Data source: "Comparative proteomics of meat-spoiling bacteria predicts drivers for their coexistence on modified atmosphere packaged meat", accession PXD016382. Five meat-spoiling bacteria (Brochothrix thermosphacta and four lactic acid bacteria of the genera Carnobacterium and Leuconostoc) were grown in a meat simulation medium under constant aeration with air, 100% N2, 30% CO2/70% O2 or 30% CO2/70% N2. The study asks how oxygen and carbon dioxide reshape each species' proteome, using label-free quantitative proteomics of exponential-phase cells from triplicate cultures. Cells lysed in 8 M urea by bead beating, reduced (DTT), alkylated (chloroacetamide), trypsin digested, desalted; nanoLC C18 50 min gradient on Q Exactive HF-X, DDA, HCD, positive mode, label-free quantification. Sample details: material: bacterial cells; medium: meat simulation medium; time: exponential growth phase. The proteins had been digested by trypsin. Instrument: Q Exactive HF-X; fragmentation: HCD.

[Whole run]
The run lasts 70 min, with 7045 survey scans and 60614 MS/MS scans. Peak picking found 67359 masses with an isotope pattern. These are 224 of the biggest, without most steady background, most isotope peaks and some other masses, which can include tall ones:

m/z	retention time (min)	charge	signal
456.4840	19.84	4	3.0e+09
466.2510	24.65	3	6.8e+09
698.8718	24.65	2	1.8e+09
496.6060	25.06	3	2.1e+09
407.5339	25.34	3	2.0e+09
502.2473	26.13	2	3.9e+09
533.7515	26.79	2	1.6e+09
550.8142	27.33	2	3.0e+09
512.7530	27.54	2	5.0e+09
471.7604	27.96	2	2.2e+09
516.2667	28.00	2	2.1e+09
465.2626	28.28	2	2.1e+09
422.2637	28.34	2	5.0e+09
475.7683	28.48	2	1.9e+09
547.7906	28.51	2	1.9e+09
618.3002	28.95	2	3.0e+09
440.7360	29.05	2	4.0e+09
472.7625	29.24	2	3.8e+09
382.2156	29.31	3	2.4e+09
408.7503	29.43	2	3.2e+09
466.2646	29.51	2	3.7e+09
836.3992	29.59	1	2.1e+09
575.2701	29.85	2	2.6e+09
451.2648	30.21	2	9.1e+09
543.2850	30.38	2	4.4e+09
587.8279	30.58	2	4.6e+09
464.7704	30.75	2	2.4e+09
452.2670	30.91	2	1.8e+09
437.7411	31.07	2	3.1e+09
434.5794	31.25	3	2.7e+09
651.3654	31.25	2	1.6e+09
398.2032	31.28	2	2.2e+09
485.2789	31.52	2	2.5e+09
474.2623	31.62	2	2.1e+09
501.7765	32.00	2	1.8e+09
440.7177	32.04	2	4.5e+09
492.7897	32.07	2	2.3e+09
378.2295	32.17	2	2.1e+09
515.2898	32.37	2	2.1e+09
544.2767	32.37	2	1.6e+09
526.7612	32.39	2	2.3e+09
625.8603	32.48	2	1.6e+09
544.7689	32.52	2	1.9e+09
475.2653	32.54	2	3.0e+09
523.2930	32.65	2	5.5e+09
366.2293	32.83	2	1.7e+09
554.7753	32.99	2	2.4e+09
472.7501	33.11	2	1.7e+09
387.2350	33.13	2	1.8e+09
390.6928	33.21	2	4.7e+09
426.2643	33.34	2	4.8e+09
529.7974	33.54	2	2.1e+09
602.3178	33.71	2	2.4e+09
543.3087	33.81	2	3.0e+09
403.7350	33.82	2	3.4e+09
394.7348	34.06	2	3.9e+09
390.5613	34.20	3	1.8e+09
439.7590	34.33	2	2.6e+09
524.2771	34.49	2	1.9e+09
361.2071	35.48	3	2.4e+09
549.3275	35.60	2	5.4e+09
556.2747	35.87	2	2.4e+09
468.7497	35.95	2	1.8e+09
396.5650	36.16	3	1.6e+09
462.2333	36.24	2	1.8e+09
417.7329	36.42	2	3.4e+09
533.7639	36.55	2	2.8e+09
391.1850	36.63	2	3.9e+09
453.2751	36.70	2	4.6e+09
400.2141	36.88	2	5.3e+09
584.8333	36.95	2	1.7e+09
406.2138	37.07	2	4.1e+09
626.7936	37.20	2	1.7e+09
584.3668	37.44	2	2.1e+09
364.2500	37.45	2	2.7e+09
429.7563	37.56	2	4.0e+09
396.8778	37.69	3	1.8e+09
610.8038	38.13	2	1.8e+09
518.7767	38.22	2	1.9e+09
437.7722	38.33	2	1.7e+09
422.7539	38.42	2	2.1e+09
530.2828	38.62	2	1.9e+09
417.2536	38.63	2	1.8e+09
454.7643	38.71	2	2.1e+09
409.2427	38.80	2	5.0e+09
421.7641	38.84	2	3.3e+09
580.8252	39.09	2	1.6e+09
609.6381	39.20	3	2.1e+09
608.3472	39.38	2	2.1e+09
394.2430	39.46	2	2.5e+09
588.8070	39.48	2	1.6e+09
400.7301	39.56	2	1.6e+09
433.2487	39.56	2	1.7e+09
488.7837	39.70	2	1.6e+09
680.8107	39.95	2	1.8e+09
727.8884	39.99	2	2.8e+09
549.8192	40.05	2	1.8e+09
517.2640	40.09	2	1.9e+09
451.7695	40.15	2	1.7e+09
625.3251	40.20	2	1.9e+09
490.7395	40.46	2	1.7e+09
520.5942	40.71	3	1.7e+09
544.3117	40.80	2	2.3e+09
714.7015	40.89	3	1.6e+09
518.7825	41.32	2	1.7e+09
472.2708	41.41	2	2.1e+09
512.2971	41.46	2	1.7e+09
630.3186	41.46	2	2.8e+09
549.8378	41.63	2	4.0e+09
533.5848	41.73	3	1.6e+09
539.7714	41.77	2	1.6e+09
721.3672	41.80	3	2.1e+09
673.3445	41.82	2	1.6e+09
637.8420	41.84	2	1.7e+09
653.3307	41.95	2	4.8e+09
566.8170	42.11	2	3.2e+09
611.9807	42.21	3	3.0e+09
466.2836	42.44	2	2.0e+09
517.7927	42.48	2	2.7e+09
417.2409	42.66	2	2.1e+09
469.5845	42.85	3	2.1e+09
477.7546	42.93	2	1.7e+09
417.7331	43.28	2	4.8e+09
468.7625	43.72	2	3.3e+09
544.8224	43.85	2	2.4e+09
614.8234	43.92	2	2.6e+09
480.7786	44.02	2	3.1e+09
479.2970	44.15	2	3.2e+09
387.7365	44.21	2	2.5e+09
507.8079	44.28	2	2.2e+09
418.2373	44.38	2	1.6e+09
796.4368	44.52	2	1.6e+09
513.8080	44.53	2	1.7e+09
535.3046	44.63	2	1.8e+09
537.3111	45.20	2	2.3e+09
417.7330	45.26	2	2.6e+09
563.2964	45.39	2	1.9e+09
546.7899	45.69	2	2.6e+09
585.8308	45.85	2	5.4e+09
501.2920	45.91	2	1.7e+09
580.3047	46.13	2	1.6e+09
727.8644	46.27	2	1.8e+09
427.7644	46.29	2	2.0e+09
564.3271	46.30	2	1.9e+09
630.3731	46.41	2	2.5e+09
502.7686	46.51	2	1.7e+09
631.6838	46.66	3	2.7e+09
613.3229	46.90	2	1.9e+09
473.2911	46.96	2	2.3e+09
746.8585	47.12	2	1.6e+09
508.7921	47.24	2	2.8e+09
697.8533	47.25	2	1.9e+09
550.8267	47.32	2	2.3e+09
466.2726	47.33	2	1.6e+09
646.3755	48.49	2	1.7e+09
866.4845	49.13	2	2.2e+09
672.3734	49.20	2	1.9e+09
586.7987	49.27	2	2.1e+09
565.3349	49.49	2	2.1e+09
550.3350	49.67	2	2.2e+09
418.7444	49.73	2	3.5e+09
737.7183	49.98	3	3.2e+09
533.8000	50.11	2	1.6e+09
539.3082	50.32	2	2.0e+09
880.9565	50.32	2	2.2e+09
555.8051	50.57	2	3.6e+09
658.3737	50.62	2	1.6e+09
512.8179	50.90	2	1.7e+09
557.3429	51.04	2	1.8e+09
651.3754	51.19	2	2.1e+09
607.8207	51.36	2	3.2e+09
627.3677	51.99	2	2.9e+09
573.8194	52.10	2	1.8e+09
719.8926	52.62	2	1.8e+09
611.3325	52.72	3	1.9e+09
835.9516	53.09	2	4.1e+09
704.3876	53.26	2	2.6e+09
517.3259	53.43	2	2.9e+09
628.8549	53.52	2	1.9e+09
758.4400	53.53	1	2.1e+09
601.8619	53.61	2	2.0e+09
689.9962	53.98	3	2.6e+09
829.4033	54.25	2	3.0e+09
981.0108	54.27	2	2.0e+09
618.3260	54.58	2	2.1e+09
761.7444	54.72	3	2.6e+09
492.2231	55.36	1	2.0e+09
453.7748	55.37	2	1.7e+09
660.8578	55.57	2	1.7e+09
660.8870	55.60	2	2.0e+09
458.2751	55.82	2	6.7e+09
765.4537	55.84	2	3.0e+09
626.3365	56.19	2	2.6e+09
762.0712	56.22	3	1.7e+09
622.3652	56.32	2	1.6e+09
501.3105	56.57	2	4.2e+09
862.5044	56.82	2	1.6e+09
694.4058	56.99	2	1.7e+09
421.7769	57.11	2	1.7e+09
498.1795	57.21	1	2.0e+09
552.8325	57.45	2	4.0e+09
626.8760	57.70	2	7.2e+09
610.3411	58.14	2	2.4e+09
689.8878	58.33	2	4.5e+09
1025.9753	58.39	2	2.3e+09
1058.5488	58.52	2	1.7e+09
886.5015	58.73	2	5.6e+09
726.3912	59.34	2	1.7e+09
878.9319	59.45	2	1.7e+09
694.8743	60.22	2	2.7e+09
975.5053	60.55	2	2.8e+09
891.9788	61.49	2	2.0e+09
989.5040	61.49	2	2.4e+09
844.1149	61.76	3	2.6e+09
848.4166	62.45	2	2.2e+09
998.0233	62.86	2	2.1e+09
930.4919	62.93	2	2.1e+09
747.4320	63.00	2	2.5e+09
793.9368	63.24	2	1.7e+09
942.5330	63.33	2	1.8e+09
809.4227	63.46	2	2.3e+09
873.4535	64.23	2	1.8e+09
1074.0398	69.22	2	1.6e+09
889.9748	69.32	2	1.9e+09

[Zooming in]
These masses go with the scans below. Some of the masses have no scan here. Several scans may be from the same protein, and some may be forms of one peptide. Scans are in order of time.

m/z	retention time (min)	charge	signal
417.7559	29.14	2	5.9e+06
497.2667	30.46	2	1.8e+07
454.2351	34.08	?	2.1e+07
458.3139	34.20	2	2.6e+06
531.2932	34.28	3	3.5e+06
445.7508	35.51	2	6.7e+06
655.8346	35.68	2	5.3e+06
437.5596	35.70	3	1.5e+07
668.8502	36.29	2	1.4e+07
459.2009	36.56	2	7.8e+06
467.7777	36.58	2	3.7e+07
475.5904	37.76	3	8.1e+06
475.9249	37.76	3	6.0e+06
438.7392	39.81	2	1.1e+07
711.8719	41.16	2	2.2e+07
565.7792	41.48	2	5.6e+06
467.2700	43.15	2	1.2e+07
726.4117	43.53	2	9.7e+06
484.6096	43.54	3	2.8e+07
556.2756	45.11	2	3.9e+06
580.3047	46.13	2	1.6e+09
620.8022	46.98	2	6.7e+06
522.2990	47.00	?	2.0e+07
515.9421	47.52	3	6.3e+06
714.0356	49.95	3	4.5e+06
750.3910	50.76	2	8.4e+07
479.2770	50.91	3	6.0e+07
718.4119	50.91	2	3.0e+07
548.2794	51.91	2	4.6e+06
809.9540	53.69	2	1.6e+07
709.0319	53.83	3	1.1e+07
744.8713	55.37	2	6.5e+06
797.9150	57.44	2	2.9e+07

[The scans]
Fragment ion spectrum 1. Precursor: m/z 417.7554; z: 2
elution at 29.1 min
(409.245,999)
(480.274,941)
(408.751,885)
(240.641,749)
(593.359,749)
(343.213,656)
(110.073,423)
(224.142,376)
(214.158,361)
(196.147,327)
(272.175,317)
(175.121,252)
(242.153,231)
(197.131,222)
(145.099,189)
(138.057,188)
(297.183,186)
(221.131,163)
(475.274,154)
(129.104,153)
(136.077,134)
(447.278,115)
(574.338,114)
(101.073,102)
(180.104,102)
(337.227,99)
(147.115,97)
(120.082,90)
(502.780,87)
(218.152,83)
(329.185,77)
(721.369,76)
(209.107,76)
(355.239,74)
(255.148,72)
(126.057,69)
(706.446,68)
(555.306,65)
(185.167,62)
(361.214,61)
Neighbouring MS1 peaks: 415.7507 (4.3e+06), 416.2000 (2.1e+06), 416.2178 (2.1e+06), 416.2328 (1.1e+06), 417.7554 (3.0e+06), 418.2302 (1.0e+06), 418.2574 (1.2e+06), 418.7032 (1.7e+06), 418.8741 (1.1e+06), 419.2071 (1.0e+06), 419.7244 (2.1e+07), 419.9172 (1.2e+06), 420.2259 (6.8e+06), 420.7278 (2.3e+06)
Suggested sequence: QLIHAPR
Estimated probability: 99%
Source protein: DNA replication and repair protein RecF (recF, A0A9Q3SX82)
Identified fragments: {"409.245": "precursor-17^2", "480.274": "y4", "408.751": "precursor-18^2", "240.641": "y4^2", "593.359": "y5", "343.213": "y3", "110.073": "Imm-H", "224.142": "b2-18", "214.158": "a2", "272.175": "y2", "175.121": "y1", "242.153": "b2", "297.183": "y5^2", "475.274": "b4-17", "101.073": "a1", "337.227": "b3-18", "209.107": "internal HA", "355.239": "b3", "255.148": "y2-17", "706.446": "y6"}

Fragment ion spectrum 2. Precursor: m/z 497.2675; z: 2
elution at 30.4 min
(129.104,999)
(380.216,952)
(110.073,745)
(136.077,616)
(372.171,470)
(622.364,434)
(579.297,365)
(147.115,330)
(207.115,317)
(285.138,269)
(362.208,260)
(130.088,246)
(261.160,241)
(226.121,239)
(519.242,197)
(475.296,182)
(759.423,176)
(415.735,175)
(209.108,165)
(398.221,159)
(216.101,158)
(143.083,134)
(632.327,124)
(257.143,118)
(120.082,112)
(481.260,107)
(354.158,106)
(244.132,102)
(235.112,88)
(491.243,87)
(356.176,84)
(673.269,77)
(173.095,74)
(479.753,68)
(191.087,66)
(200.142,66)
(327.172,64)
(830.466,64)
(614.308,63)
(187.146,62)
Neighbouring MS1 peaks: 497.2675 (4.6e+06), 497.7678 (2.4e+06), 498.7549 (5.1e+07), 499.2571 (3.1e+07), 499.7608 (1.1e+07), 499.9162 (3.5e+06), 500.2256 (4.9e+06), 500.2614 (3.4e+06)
Suggested sequence: YAHFITNK
Estimated probability: 99%
Source protein: Galactokinase (galK, A0ABM9V9T6)
Identified fragments: {"129.104": "y1-18", "380.216": "y6^2", "110.073": "Imm-H", "136.077": "Imm-Y", "372.171": "b3", "622.364": "y5", "147.115": "y1", "207.115": "a2", "285.138": "internal HF", "362.208": "y3", "130.088": "y1-17", "261.160": "y2", "519.242": "b4", "475.296": "y4", "759.423": "y6", "415.735": "y7^2", "209.108": "internal AH", "398.221": "internal HFI", "216.101": "internal TN", "632.327": "b5", "257.143": "internal HF-28", "120.082": "Imm-F", "354.158": "b3-18", "244.132": "y2-17", "235.112": "b2", "356.176": "internal AHF", "830.466": "y7"}

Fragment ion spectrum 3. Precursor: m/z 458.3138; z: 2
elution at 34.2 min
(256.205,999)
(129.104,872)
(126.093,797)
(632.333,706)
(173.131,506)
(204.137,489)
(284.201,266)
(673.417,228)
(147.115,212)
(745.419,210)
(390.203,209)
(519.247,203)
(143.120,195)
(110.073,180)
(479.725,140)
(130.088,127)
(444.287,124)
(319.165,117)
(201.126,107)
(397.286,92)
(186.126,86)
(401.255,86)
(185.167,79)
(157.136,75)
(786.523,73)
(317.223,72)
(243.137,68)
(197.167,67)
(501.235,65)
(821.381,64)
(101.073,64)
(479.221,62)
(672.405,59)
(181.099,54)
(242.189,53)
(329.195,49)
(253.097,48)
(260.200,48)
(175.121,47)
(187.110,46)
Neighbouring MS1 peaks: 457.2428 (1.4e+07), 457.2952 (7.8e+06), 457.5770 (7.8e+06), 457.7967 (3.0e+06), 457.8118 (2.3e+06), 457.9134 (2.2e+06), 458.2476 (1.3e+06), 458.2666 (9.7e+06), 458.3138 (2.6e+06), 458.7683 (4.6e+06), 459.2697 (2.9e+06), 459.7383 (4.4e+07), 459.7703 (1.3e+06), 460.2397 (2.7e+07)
Suggested sequence: KIISNVLK picked at isotope +1
Estimated probability: 75%
Source protein: Putative proline/betaine transporter (C122C_0572, A0A9Q3SZS8), if the peptide is right
Identified fragments: {"129.104": "y1-18", "147.115": "y1", "130.088": "y1-17", "786.523": "y7", "242.189": "b2", "260.200": "y2"}

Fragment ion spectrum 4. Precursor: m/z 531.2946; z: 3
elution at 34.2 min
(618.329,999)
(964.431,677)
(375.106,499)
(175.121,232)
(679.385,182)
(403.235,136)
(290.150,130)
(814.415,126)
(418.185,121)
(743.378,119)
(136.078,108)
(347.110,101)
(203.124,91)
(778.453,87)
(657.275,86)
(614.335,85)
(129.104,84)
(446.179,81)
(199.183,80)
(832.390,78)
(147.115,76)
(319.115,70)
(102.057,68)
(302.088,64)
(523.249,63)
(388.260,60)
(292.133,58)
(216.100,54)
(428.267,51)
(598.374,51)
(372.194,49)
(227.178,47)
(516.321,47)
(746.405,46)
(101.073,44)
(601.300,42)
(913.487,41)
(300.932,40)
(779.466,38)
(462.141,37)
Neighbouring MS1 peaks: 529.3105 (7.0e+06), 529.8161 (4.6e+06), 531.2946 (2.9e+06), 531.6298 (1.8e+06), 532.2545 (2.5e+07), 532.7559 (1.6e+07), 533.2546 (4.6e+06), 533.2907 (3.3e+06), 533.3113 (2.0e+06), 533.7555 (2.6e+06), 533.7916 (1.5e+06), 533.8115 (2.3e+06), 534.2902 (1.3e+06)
Suggested sequence: VRETQEAVYQLQK
Estimated probability: 99%
Source protein: Galactokinase (galK, A0ABM9V9T6)
Identified fragments: {"679.385": "y5", "814.415": "b7", "743.378": "b6", "136.078": "Imm-Y", "778.453": "y6", "614.335": "b5", "129.104": "y1-18", "147.115": "y1", "102.057": "Imm-E", "388.260": "y3", "372.194": "b6^2", "516.321": "y4", "101.073": "Imm-Q", "913.487": "b8"}

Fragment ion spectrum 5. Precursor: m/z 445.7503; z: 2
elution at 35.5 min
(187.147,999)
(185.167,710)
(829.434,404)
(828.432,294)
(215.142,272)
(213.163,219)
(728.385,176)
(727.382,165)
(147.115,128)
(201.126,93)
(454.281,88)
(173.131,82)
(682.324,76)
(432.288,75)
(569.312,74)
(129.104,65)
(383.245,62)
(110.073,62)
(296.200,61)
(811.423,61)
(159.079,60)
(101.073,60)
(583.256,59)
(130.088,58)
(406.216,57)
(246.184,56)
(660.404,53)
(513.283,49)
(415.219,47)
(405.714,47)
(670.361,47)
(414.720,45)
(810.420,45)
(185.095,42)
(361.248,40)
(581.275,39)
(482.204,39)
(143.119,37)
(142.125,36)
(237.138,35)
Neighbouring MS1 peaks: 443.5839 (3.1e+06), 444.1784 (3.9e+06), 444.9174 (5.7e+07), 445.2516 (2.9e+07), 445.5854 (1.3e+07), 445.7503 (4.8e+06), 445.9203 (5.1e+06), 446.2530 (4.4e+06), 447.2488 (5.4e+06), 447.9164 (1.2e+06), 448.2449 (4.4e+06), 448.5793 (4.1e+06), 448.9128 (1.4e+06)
Suggested sequence: ETDLATIK
Estimated probability: 75%
Source protein: DNA replication and repair protein RecF (recF, A0A9Q3SX82), if the peptide is right
Identified fragments: {"147.115": "y1", "432.288": "y4", "129.104": "y1-18", "130.088": "y1-17", "660.404": "y6", "361.248": "y3"}

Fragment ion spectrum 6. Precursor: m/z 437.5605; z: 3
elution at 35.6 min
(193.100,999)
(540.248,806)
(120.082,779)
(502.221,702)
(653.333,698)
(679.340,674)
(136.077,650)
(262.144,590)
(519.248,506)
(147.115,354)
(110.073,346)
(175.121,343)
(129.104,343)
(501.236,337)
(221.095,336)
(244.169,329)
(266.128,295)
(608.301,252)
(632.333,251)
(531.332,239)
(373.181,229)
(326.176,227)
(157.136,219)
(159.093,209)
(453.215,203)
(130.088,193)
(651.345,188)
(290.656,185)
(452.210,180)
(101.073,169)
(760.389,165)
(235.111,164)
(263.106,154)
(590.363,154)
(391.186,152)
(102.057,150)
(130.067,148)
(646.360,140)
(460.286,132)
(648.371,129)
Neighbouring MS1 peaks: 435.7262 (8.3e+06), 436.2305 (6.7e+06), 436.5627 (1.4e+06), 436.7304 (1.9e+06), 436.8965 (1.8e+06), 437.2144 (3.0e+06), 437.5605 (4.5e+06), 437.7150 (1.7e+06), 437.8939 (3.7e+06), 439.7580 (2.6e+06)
Suggested sequence: GAHWVGAIQEDK
Estimated probability: 99%
Source protein: Galactokinase (galK, A0ABM9V9T6)
Identified fragments: {"502.221": "y4-17", "679.340": "b7", "262.144": "y2", "519.248": "y4", "147.115": "y1", "110.073": "Imm-H", "129.104": "y1-18", "501.236": "y4-18", "266.128": "b3", "608.301": "b6", "632.333": "y5", "159.093": "Imm-W", "130.088": "y1-17", "651.345": "a7", "452.210": "b4", "101.073": "a2", "760.389": "y7", "391.186": "y3", "102.057": "Imm-E"}

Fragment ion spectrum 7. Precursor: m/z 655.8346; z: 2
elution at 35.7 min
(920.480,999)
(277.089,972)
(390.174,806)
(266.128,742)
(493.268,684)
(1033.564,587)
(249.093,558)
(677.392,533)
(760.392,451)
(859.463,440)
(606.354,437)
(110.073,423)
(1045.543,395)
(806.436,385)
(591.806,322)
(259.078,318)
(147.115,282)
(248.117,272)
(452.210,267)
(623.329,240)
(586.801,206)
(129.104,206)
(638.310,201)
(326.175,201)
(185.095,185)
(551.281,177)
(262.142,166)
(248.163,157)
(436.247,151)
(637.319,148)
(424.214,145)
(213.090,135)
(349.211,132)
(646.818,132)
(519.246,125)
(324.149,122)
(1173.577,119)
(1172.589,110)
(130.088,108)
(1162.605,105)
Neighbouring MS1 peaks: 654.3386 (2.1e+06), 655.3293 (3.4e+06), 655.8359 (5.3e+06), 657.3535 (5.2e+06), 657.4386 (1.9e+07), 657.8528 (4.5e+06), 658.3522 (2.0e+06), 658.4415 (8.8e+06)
Same neutral mass as scan 6, in a different charge state and at about the same time. Shared peaks include scan 6's b3, b4, y1, y2, y4 and y7.
Suggested sequence: GAHWVGAIQEDK
Estimated probability: 99%
Source protein: Galactokinase (galK, A0ABM9V9T6)
Identified fragments: {"920.480": "b9", "266.128": "b3", "760.392": "y7", "859.463": "y8", "110.073": "Imm-H", "1045.543": "y9", "591.806": "y10^2", "147.115": "y1", "248.117": "b3-18", "452.210": "b4", "129.104": "y1-18", "551.281": "b5", "262.142": "y2", "424.214": "a4", "519.246": "y4", "324.149": "internal HW", "130.088": "y1-17"}
Another precursor seems to contribute: M(+15.99)ELNEALGSTTK [z=2] - y2 248.163, b2 277.089, y3 349.211, b3 390.174, y4 436.247, y5 493.268, y6 606.354, y7 677.392, y8 806.436, y10 1033.564, y11 1162.605

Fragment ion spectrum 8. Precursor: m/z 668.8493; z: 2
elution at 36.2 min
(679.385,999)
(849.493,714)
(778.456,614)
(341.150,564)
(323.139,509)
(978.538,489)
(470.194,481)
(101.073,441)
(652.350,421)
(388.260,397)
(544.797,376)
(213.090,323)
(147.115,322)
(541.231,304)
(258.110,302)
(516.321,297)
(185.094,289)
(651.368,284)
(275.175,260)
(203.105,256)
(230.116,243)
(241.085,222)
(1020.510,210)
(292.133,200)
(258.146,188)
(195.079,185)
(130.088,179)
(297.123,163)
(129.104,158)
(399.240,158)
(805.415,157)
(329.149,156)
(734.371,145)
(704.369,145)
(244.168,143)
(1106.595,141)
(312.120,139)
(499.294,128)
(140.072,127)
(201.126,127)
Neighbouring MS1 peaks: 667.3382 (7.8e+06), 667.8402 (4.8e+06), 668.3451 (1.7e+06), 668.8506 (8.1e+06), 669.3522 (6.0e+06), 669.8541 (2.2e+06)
Relative to scan 4, this peptide measures about 255.18 Da lighter. The peaks in common include scan 4's y1, y3, y4, y5 and y6.
Suggested sequence: ETQEAVYQLQK
Estimated probability: 99%
Source protein: Galactokinase (galK, A0ABM9V9T6)
Identified fragments: {"679.385": "y5", "849.493": "y7", "778.456": "y6", "341.150": "b3-18", "978.538": "y8", "470.194": "b4-18", "101.073": "Imm-Q", "388.260": "y3", "544.797": "y9-18^2", "213.090": "b2-18", "147.115": "y1", "541.231": "b5-18", "258.110": "internal QE", "516.321": "y4", "275.175": "y2", "203.105": "a2", "230.116": "internal TQ", "292.133": "internal YQ", "258.146": "y2-17", "130.088": "y1-17", "129.104": "y1-18", "329.149": "internal QEA", "1106.595": "y9", "499.294": "y4-17"}

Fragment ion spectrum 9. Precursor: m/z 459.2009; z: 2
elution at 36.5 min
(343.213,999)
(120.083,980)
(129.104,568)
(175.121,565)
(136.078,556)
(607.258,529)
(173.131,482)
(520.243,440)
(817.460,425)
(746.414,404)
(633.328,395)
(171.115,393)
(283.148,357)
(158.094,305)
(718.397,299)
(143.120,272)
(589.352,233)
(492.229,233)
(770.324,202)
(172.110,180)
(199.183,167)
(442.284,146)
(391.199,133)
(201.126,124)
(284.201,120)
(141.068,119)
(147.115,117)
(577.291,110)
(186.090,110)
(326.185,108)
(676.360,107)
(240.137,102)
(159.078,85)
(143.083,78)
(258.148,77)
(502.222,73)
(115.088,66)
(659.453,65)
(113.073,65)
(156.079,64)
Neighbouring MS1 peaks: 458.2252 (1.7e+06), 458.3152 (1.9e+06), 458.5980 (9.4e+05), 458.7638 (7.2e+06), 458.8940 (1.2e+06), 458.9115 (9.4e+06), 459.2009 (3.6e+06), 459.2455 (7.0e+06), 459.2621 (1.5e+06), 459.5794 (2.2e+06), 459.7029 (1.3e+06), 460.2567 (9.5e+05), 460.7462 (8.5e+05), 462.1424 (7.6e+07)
Suggested sequence: FYDMADR
Estimated probability: 95%
Source protein: Phosphate acetyltransferase (KII88_03690, A0AB35FYI4)
Identified fragments: {"120.083": "Imm-F", "175.121": "y1", "136.078": "Imm-Y", "607.258": "y5", "283.148": "a2", "158.094": "y1-17", "492.229": "y4", "770.324": "y6"}

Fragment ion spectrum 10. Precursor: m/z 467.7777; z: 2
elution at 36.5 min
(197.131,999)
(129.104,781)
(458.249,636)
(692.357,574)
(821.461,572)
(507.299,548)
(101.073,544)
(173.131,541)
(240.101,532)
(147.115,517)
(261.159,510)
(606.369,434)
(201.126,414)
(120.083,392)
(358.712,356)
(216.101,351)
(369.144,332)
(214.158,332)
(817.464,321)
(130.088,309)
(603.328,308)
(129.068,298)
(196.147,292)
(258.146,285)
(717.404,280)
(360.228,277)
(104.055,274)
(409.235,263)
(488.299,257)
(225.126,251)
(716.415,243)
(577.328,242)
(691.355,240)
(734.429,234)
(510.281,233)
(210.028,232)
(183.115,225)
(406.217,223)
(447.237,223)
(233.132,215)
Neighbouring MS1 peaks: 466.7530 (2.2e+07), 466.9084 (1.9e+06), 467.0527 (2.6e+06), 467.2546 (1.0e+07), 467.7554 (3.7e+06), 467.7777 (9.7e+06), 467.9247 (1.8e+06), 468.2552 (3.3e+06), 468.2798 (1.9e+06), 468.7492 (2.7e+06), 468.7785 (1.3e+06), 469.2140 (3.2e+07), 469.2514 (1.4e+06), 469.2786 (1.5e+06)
Suggested sequence: LSQVFVNK
Estimated probability: 99%
Source protein: Galactokinase (galK, A0ABM9V9T6)
Identified fragments: {"129.104": "y1-18", "821.461": "y7", "507.299": "y4", "101.073": "Imm-Q", "173.131": "a2", "147.115": "y1", "261.159": "y2", "606.369": "y5", "201.126": "b2", "120.083": "Imm-F", "130.088": "y1-17", "717.404": "y6-17", "360.228": "y3", "734.429": "y6", "183.115": "b2-18"}
Another precursor seems to contribute: NEELVTLDGQKR [z=3] - y4 488.299, y5 603.328, y6 716.415, y7 817.464

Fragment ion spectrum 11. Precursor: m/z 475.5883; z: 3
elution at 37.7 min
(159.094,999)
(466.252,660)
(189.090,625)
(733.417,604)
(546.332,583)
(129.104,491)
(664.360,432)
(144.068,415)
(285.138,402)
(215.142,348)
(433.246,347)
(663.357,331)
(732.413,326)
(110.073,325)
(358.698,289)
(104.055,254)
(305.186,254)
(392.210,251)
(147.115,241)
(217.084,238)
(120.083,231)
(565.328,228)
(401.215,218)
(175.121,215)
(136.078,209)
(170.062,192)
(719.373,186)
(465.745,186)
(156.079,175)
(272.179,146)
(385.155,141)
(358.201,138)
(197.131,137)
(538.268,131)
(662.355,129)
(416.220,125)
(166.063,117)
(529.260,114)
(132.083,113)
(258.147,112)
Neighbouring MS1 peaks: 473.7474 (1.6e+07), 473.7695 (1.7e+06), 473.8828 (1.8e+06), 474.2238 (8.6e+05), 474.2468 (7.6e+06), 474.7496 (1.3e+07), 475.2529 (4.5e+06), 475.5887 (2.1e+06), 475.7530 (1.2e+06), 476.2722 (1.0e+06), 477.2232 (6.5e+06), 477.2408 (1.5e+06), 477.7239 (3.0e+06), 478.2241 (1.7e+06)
Suggested sequence: EIMQGSTLVGPHR
Estimated probability: 50%
Source protein: DNA replication and repair protein RecF (recF, A0A9Q3SX82), if the peptide is right
Identified fragments: {"466.252": "y4", "215.142": "a2", "110.073": "Imm-H", "104.055": "Imm-M", "392.210": "y3-17", "565.328": "y5", "175.121": "y1"}

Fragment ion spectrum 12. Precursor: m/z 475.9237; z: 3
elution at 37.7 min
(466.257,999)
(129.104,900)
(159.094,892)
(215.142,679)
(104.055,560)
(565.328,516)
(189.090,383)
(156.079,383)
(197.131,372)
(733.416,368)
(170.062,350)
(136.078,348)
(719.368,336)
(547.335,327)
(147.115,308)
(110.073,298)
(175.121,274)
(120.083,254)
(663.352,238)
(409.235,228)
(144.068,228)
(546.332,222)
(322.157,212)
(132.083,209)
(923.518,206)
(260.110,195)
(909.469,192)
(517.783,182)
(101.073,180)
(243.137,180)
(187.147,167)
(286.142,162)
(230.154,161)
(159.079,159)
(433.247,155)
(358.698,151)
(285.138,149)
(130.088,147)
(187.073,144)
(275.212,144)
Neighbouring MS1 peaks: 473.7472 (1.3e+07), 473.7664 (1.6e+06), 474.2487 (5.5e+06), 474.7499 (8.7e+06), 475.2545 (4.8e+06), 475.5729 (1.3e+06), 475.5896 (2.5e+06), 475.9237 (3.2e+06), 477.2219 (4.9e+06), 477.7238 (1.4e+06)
Suggested sequence: EIMQGSTLVGPHR picked at isotope +1
Estimated probability: 99%
Source protein: DNA replication and repair protein RecF (recF, A0A9Q3SX82)
Identified fragments: {"466.257": "y4", "215.142": "a2", "104.055": "Imm-M", "565.328": "y5", "110.073": "Imm-H", "175.121": "y1", "409.235": "y3", "923.518": "y9", "517.783": "y10-17^2", "101.073": "Imm-Q", "243.137": "b2"}

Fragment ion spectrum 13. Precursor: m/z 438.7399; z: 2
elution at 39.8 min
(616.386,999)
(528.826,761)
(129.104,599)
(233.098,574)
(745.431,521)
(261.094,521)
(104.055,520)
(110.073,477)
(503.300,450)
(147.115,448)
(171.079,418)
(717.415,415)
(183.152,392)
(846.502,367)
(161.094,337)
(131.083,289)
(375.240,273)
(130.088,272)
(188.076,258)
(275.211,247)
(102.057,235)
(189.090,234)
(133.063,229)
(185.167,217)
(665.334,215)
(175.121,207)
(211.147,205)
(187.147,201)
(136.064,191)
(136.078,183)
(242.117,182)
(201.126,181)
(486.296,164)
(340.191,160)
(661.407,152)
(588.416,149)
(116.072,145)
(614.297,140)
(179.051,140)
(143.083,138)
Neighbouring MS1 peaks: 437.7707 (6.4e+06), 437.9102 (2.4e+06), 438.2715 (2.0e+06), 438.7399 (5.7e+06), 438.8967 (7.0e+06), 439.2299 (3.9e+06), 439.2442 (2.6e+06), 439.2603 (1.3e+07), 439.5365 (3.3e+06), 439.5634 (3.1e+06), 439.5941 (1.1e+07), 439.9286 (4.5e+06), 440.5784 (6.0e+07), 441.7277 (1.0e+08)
Suggested sequence: MELQSLR
Estimated probability: 99%
Source protein: DNA replication and repair protein RecF (recF, A0A9Q3SX82)
Identified fragments: {"616.386": "y5", "233.098": "a2", "745.431": "y6", "261.094": "b2", "104.055": "Imm-M", "503.300": "y4", "375.240": "y3", "102.057": "Imm-E", "175.121": "y1"}

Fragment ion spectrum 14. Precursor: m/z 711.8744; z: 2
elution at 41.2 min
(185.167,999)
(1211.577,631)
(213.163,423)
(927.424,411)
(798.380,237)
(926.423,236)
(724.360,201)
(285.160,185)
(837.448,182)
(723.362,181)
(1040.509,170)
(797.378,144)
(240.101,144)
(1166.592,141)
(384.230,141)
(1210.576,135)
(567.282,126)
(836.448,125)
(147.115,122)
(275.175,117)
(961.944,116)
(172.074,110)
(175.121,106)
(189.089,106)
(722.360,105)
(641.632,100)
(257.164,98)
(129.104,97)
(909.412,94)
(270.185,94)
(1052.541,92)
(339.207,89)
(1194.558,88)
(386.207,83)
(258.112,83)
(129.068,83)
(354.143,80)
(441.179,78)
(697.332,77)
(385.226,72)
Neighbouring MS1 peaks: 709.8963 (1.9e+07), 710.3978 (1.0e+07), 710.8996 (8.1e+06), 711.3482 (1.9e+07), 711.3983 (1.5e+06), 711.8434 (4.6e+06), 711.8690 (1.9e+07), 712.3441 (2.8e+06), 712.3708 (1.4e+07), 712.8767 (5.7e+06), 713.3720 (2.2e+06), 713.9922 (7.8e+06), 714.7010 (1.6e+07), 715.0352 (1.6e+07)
Suggested sequence: VLGNIETEYEQK
Estimated probability: 90%
Source protein: tRNA (guanine-N(7)-)-methyltransferase (trmB, A0A9Q3SXK9)
Identified fragments: {"185.167": "a2", "213.163": "b2", "926.423": "y7", "285.160": "internal LGN", "797.378": "y6", "384.230": "b4", "1210.576": "y10", "567.282": "y4", "147.115": "y1", "275.175": "y2", "257.164": "y2-18", "129.104": "y1-18", "270.185": "b3", "386.207": "y3-18"}

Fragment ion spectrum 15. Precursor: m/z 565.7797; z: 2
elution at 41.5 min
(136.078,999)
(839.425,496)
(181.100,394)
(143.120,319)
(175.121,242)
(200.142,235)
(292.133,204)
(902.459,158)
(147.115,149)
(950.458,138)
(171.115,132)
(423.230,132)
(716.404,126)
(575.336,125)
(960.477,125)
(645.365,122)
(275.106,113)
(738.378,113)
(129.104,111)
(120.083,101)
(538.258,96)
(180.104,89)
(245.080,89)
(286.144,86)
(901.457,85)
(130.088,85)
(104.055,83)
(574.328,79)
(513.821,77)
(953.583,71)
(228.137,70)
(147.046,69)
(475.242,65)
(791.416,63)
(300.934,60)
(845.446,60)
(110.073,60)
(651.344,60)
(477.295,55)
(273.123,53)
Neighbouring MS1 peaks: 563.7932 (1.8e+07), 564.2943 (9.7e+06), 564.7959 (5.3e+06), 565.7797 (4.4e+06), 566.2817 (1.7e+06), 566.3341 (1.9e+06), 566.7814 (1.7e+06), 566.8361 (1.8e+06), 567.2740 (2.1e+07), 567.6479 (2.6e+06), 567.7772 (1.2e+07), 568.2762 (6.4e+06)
Suggested sequence: YQTSLDFEK
Estimated probability: 70%
Competing matches: YQTSIDFEK 25%
Source protein: DNA replication and repair protein RecF (recF, A0A9Q3SX82)
Identified fragments for the first candidate: {"136.078": "Imm-Y", "839.425": "y7", "292.133": "b2", "147.115": "y1", "950.458": "y8-17", "423.230": "y3", "275.106": "b2-17", "738.378": "y6", "129.104": "y1-18", "120.083": "Imm-F", "538.258": "y4", "130.088": "y1-17", "475.242": "y8-18^2", "651.344": "y5"}

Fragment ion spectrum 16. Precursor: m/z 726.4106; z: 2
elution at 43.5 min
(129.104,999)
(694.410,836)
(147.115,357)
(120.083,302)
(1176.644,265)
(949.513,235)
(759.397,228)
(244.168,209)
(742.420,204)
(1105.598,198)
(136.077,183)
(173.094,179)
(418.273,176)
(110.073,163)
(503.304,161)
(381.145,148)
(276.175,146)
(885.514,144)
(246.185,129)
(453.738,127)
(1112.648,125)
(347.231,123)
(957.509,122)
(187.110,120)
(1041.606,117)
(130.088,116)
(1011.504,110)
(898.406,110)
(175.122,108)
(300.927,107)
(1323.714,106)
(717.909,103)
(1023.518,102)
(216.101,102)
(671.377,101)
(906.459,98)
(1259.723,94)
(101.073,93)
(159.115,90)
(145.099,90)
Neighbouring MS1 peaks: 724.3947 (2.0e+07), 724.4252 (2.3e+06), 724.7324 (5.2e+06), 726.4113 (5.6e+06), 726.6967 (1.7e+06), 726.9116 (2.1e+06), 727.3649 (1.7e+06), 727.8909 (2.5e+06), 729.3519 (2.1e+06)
Suggested sequence: KFAGVGDM(+15.99)IVATVK
Estimated probability: 99%
Source protein: Large ribosomal subunit protein uL14 (rplN, A0A9Q3XTV0)
Identified fragments: {"129.104": "y1-18", "694.410": "precursor-64^2", "147.115": "y1", "120.083": "Imm-F", "1176.644": "y12", "949.513": "y9", "1105.598": "y11", "418.273": "y4", "503.304": "b5", "276.175": "b2", "885.514": "y9-64", "246.185": "y2", "1112.648": "y12-64", "347.231": "y3", "1041.606": "y11-64", "130.088": "y1-17", "1323.714": "y13", "1259.723": "y13-64"}

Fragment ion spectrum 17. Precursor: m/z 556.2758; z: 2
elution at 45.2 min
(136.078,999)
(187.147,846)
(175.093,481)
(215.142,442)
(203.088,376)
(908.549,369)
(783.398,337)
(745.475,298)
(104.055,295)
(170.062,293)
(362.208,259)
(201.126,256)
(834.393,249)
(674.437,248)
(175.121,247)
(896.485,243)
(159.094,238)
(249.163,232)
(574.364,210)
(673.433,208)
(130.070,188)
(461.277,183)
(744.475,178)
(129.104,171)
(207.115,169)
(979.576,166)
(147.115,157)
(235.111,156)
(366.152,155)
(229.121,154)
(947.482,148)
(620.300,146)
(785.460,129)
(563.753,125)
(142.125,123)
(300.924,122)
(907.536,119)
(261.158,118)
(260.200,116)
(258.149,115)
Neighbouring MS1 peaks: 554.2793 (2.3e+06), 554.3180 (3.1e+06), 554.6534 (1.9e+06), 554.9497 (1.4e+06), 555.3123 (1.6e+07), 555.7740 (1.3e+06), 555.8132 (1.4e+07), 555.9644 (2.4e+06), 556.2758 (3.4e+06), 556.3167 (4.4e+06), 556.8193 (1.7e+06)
Suggested sequence: WQM(+15.99)LFDQK
Estimated probability: 60%
Source protein: tRNA (guanine-N(7)-)-methyltransferase (trmB, A0A9Q3SXK9), if the peptide is right
Identified fragments: {"104.055": "Imm-M", "159.094": "Imm-W", "147.115": "y1", "258.149": "y2-17"}

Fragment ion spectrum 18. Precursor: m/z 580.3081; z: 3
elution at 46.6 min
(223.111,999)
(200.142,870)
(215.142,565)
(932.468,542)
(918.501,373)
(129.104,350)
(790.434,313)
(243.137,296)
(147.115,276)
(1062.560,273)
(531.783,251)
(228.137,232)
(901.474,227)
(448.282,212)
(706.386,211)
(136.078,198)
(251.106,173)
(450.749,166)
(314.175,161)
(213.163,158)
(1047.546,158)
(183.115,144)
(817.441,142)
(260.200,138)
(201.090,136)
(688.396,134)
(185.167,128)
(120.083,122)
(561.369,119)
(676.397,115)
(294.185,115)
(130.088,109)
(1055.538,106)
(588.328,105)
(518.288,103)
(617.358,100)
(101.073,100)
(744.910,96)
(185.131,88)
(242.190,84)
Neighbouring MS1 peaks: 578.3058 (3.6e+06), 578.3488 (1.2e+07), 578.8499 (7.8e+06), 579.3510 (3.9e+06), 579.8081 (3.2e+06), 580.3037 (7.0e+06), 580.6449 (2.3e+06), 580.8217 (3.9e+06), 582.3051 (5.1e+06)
Suggested sequence: SYEAILPEKGEVEFK
Estimated probability: 90%
Source protein: tRNA (guanine-N(7)-)-methyltransferase (trmB, A0A9Q3SXK9)
Identified fragments: {"223.111": "a2", "129.104": "y1-18", "147.115": "y1", "1062.560": "y9", "531.783": "y9^2", "136.078": "Imm-Y", "251.106": "b2", "314.175": "internal EAI", "817.441": "y14-18^2", "120.083": "Imm-F", "294.185": "y2", "130.088": "y1-17", "588.328": "y10^2", "744.910": "y13^2"}
Another precursor seems to contribute: NLDEAVEELK [z=2] - b2 228.137, y2 260.200, y4 518.288, y5 617.358, y6 688.396, y8 932.468

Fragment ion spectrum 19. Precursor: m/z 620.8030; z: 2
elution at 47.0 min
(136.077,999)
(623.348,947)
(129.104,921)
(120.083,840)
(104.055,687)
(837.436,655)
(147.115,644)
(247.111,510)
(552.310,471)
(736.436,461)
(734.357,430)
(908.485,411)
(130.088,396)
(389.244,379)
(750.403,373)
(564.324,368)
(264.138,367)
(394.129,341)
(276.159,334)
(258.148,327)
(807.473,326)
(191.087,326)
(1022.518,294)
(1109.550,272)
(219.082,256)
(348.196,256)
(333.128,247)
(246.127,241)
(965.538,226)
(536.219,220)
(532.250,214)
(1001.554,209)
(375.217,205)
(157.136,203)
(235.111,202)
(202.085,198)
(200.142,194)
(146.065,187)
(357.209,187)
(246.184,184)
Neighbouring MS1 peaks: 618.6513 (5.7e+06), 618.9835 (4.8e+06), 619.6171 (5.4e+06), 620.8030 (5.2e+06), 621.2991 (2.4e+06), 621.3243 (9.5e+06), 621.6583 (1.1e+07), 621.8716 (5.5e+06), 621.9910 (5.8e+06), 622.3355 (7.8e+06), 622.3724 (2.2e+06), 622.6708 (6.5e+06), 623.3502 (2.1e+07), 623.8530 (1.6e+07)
Suggested sequence: MSNASWGNFVK
Estimated probability: 99%
Source protein: Galactokinase (galK, A0ABM9V9T6)
Identified fragments: {"129.104": "y1-18", "120.083": "Imm-F", "104.055": "Imm-M", "837.436": "y7", "147.115": "y1", "130.088": "y1-17", "750.403": "y6", "564.324": "y5", "191.087": "a2", "1022.518": "y9", "1109.550": "y10", "219.082": "b2", "333.128": "b3", "246.184": "y2"}

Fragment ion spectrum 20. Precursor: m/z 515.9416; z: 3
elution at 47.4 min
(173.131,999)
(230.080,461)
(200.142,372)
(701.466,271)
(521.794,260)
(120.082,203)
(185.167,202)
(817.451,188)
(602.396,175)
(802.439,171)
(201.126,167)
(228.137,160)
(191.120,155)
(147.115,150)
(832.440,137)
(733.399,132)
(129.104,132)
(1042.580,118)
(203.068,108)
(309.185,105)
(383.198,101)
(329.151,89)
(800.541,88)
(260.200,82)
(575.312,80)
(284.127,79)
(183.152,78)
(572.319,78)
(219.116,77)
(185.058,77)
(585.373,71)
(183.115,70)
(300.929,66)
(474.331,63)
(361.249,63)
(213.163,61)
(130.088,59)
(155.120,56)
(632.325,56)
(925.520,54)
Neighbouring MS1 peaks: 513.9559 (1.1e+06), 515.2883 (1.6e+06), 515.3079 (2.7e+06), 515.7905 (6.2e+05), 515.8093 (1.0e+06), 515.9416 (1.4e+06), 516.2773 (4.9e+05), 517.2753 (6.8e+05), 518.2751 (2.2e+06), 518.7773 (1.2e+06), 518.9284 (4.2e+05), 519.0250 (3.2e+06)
Suggested sequence: SISDTPLSLHFSNK
Estimated probability: 90%
Source protein: DNA replication and repair protein RecF (recF, A0A9Q3SX82)
Identified fragments: {"173.131": "a2", "521.794": "y9^2", "120.082": "Imm-F", "201.126": "b2", "147.115": "y1", "832.440": "y7", "129.104": "y1-18", "1042.580": "y9", "572.319": "y10^2", "183.115": "b2-18", "130.088": "y1-17", "632.325": "y5"}

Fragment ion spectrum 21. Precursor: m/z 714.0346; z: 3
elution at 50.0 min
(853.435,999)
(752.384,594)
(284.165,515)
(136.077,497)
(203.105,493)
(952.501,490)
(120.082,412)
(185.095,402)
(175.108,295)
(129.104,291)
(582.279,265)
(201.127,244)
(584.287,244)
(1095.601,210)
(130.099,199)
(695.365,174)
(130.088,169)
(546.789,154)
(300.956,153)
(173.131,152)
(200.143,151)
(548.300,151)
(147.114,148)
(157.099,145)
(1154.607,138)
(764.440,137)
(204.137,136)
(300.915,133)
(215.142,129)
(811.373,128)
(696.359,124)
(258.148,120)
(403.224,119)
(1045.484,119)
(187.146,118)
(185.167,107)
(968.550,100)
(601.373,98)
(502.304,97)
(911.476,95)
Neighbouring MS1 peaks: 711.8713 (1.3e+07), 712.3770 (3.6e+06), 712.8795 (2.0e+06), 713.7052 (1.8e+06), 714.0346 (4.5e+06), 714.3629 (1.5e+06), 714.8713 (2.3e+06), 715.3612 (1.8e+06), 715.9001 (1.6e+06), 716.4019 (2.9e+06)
Suggested sequence: KYESVM(+15.99)GYAPSFYVANIGK
Estimated probability: 90%
Source protein: Galactokinase (galK, A0ABM9V9T6)
Identified fragments: {"136.077": "Imm-Y", "120.082": "Imm-F", "129.104": "y1-18", "1095.601": "y10", "130.088": "y1-17", "548.300": "y10^2", "147.114": "y1", "764.440": "y7", "204.137": "y2", "811.373": "b7", "1045.484": "b9", "601.373": "y6", "502.304": "y5"}

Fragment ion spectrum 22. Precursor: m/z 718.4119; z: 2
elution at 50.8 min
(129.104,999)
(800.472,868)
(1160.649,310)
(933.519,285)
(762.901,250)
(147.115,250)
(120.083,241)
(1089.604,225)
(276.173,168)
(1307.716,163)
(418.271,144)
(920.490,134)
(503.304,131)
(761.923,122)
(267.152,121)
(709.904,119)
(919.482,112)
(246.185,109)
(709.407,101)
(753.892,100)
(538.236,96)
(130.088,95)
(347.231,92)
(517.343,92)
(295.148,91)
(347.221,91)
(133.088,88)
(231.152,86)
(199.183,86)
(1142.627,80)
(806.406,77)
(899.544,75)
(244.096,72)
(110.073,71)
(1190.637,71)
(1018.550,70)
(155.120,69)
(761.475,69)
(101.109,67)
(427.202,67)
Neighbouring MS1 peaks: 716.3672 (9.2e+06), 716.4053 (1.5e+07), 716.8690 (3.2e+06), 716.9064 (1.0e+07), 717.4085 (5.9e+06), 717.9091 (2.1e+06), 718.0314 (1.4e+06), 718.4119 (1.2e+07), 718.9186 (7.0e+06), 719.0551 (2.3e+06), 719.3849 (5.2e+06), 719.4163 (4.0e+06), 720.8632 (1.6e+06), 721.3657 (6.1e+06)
Relative to scan 16, this peptide measures about 16.00 Da lighter. Shared peaks include that scan's b2, b5, y1, y2, y3 and y4. Moved by the same mass: scan 16's y9 to 933.519, y11 to 1089.604, y12 to 1160.649, y13 to 1307.716.
Suggested sequence: KFAGVGDMIVATVK
Estimated probability: 99%
Source protein: Large ribosomal subunit protein uL14 (rplN, A0A9Q3XTV0)
Identified fragments: {"129.104": "y1-18", "1160.649": "y12", "933.519": "y9", "147.115": "y1", "120.083": "Imm-F", "1089.604": "y11", "276.173": "b2", "1307.716": "y13", "418.271": "y4", "503.304": "b5", "709.904": "precursor-17^2", "919.482": "b9", "246.185": "y2", "709.407": "precursor-18^2", "130.088": "y1-17", "347.231": "y3", "517.343": "y5", "1142.627": "y12-18", "1190.637": "b12", "1018.550": "b10", "761.475": "y7", "101.109": "a1"}

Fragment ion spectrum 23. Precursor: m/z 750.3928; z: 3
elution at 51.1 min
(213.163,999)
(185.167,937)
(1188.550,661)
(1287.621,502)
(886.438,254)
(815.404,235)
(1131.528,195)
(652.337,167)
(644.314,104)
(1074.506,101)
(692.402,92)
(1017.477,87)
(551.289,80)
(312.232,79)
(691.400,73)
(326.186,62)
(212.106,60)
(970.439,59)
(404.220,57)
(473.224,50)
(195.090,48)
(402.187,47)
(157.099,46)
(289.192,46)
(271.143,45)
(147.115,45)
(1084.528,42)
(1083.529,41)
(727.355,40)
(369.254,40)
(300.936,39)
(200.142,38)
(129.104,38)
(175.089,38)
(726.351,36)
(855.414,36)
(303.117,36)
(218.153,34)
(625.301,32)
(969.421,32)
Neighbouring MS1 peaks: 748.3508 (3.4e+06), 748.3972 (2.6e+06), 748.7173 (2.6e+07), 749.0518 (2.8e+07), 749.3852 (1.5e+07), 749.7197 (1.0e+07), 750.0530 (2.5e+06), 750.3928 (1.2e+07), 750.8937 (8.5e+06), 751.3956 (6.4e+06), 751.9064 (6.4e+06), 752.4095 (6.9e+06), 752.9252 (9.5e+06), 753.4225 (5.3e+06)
Suggested sequence: none found

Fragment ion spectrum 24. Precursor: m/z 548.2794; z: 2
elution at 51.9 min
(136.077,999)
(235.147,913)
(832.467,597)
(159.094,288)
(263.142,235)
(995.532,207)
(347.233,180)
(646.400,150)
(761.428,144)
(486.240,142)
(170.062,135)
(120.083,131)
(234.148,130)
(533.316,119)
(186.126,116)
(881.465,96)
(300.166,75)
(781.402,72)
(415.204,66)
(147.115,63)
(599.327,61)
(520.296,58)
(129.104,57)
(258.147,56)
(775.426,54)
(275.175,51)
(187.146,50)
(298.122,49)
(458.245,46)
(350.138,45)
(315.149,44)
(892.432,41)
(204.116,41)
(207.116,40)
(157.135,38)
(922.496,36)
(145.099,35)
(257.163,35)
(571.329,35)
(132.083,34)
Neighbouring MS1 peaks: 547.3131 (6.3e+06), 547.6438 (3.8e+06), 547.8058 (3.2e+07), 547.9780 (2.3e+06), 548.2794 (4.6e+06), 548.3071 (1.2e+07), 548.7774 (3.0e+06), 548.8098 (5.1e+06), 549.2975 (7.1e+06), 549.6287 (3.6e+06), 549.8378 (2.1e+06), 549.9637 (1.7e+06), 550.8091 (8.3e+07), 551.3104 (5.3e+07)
Suggested sequence: WQMLFDQK
Estimated probability: 90%
Source protein: tRNA (guanine-N(7)-)-methyltransferase (trmB, A0A9Q3SXK9)
Identified fragments: {"159.094": "Imm-W", "120.083": "Imm-F", "781.402": "y6", "147.115": "y1", "129.104": "y1-18", "258.147": "y2-17", "275.175": "y2", "298.122": "b2-17", "315.149": "b2", "892.432": "y7-17"}

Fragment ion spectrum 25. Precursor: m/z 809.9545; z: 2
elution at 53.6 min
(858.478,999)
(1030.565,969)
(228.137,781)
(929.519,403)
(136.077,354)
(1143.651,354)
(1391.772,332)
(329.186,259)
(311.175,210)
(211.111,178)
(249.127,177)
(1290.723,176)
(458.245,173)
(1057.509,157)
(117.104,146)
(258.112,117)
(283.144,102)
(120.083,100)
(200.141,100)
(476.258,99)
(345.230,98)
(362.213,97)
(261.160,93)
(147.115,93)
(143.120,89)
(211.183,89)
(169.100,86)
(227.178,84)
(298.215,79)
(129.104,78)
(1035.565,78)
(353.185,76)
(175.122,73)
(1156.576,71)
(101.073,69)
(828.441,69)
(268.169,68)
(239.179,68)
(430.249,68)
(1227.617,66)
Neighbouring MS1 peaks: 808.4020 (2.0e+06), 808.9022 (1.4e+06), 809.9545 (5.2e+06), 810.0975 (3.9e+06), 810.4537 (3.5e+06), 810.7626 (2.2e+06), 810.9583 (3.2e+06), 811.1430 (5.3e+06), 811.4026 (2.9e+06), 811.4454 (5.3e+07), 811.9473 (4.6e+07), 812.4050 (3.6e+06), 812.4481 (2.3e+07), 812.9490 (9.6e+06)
Suggested sequence: VQTFITAPTLSDVAR
Estimated probability: 99%
Source protein: DNA replication and repair protein RecF (recF, A0A9Q3SX82)
Identified fragments: {"858.478": "b8", "1030.565": "y10", "228.137": "b2", "929.519": "y9", "1143.651": "y11", "1391.772": "y13", "329.186": "b3", "311.175": "b3-18", "211.111": "b2-17", "249.127": "internal TF", "1290.723": "y12", "458.245": "b4-18", "120.083": "Imm-F", "200.141": "a2", "476.258": "b4", "345.230": "y3", "362.213": "internal TFI", "169.100": "internal AP", "175.122": "y1", "101.073": "Imm-Q"}

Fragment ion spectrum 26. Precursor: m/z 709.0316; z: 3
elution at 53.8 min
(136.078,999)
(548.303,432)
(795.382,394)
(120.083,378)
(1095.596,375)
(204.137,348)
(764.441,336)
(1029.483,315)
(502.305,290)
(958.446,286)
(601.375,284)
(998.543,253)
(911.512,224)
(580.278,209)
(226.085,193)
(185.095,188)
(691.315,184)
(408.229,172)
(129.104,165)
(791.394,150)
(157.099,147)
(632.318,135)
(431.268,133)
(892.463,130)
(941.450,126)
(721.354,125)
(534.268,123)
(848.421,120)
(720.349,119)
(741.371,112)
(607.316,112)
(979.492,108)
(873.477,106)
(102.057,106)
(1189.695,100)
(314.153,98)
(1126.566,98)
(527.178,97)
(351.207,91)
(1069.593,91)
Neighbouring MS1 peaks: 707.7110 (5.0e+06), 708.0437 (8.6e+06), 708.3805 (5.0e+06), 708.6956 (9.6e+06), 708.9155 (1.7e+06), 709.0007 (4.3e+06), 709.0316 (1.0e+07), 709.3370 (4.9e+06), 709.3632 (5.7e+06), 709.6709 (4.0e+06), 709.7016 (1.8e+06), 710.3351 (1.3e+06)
Suggested sequence: KYESVMGYAPSFYVANIGK picked at isotope +1
Estimated probability: 99%
Source protein: Galactokinase (galK, A0ABM9V9T6)
Identified fragments: {"136.078": "Imm-Y", "548.303": "y10^2", "795.382": "b7", "120.083": "Imm-F", "1095.596": "y10", "204.137": "y2", "764.441": "y7", "1029.483": "b9", "502.305": "y5", "958.446": "b8", "601.375": "y6", "998.543": "y9", "911.512": "y8", "185.095": "internal PS", "129.104": "y1-18", "157.099": "internal PS-28", "431.268": "y4", "721.354": "b6-18+i", "720.349": "b6-18", "607.316": "b5", "102.057": "Imm-E"}

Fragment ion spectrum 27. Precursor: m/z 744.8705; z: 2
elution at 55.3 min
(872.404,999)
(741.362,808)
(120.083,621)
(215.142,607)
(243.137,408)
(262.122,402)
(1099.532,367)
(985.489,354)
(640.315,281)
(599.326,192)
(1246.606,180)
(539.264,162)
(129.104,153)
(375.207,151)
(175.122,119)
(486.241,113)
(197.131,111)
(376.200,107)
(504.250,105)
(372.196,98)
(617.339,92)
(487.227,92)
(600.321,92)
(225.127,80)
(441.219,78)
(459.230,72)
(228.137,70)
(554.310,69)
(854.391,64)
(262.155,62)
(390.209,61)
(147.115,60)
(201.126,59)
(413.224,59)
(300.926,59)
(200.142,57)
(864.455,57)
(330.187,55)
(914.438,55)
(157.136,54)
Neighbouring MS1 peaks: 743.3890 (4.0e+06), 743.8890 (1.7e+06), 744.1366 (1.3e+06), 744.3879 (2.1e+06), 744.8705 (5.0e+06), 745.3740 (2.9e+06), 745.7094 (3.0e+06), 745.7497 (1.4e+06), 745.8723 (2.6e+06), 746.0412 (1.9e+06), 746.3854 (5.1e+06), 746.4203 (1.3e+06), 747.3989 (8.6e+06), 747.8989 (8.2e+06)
Suggested sequence: ELFNLMTTYNSR
Estimated probability: 99%
Source protein: Phosphate acetyltransferase (KII88_03690, A0AB35FYI4)
Identified fragments: {"872.404": "y7", "741.362": "y6", "120.083": "Imm-F", "215.142": "a2", "243.137": "b2", "262.122": "internal FN", "1099.532": "y9", "985.489": "y8", "640.315": "y5", "599.326": "b5-18", "1246.606": "y10", "539.264": "y4", "375.207": "internal LFN", "175.122": "y1", "486.241": "b4-18", "376.200": "y3", "504.250": "b4", "372.196": "b3-18", "617.339": "b5", "487.227": "b4-17", "225.127": "b2-18", "228.137": "internal NL", "854.391": "y7-18", "262.155": "y2", "390.209": "b3", "200.142": "internal NL-28"}

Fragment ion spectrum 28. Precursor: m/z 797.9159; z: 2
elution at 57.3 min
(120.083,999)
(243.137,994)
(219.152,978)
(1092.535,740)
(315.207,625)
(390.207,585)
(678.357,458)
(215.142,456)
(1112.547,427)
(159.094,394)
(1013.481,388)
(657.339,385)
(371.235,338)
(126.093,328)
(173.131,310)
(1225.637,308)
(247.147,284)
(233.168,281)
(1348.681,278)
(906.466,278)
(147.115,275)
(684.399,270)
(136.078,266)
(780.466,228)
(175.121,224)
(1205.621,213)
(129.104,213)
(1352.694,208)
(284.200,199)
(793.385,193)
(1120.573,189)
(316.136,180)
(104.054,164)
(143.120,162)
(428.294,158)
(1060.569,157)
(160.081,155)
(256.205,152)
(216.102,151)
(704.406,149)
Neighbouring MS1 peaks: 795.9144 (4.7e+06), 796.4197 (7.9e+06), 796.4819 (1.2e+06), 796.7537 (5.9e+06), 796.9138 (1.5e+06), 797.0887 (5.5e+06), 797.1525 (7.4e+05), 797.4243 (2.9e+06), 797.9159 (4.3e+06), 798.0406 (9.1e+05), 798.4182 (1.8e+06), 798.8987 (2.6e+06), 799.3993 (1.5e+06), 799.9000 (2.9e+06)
Suggested sequence: IEFLGELDGPTFEK
Estimated probability: 99%
Source protein: Galactokinase (galK, A0ABM9V9T6)
Identified fragments: {"120.083": "Imm-F", "243.137": "b2", "1092.535": "y10", "390.207": "b3", "678.357": "y6", "215.142": "a2", "906.466": "y8", "147.115": "y1", "1205.621": "y11", "129.104": "y1-18", "1352.694": "y12", "793.385": "y7"}

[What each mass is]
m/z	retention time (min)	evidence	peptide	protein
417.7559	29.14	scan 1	QLIHAPR	recF
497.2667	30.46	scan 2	YAHFITNK	galK
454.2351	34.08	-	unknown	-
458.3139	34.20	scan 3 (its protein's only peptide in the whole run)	KIISNVLK picked at isotope +1 (uncertain)	Putative proline/betaine transporter (A0A9Q3SZS8), if the peptide is right (rests on one peptide)
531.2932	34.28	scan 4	VRETQEAVYQLQK	galK
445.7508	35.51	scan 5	ETDLATIK (uncertain)	recF, if the peptide is right
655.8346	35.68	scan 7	GAHWVGAIQEDK	galK
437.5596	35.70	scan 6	GAHWVGAIQEDK	galK
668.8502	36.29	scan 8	ETQEAVYQLQK	galK
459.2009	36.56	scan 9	FYDMADR	Phosphate acetyltransferase (A0AB35FYI4)
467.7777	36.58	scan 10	LSQVFVNK	galK
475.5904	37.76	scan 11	EIMQGSTLVGPHR (uncertain)	recF, if the peptide is right
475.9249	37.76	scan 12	EIMQGSTLVGPHR picked at isotope +1	recF
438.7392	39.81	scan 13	MELQSLR	recF
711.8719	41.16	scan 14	VLGNIETEYEQK	trmB
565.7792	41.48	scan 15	YQTSLDFEK (I or L uncertain)	recF
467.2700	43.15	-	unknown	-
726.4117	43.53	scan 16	KFAGVGDM(+15.99)IVATVK	rplN
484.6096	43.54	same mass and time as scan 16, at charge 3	KFAGVGDM(+15.99)IVATVK	rplN
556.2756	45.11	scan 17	WQM(+15.99)LFDQK (uncertain)	trmB, if the peptide is right
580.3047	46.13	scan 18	SYEAILPEKGEVEFK	trmB
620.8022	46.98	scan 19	MSNASWGNFVK	galK
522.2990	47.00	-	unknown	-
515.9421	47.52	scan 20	SISDTPLSLHFSNK	recF
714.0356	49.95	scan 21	KYESVM(+15.99)GYAPSFYVANIGK	galK
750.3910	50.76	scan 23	unknown	-
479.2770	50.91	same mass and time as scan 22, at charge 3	KFAGVGDMIVATVK	rplN
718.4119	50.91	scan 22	KFAGVGDMIVATVK	rplN
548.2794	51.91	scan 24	WQMLFDQK	trmB
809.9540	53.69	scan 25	VQTFITAPTLSDVAR	recF
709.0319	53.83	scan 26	KYESVMGYAPSFYVANIGK picked at isotope +1	galK
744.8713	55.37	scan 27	ELFNLMTTYNSR	Phosphate acetyltransferase (A0AB35FYI4)
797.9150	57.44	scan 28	IEFLGELDGPTFEK	galK

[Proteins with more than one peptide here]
- Scans 1, 12, 13, 15, 20 and 25: 6 peptides of DNA replication and repair protein RecF (recF, A0A9Q3SX82). These scans cover residues 1-7, 77-90, 225-233, 255-267 and 338-359 of its 375 residues. Scans 5 and 11 may belong here too.
- Scans 2, 4, 6, 7, 8, 10, 19, 21, 26 and 28: 8 peptides of Galactokinase (galK, A0ABM9V9T6). These scans cover residues 8-15, 88-98, 230-242, 246-267 and 366-396 of its 396 residues.
- Scans 9 and 27: 2 peptides of Phosphate acetyltransferase (KII88_03690, A0AB35FYI4). These scans cover residues 5-16 and 22-28 of its 73 residues.
- Scans 14, 18 and 24: 3 peptides of tRNA (guanine-N(7)-)-methyltransferase (trmB, A0A9Q3SXK9). These scans cover residues 33-40, 142-156 and 193-204 of its 219 residues. Scan 17 may belong here too.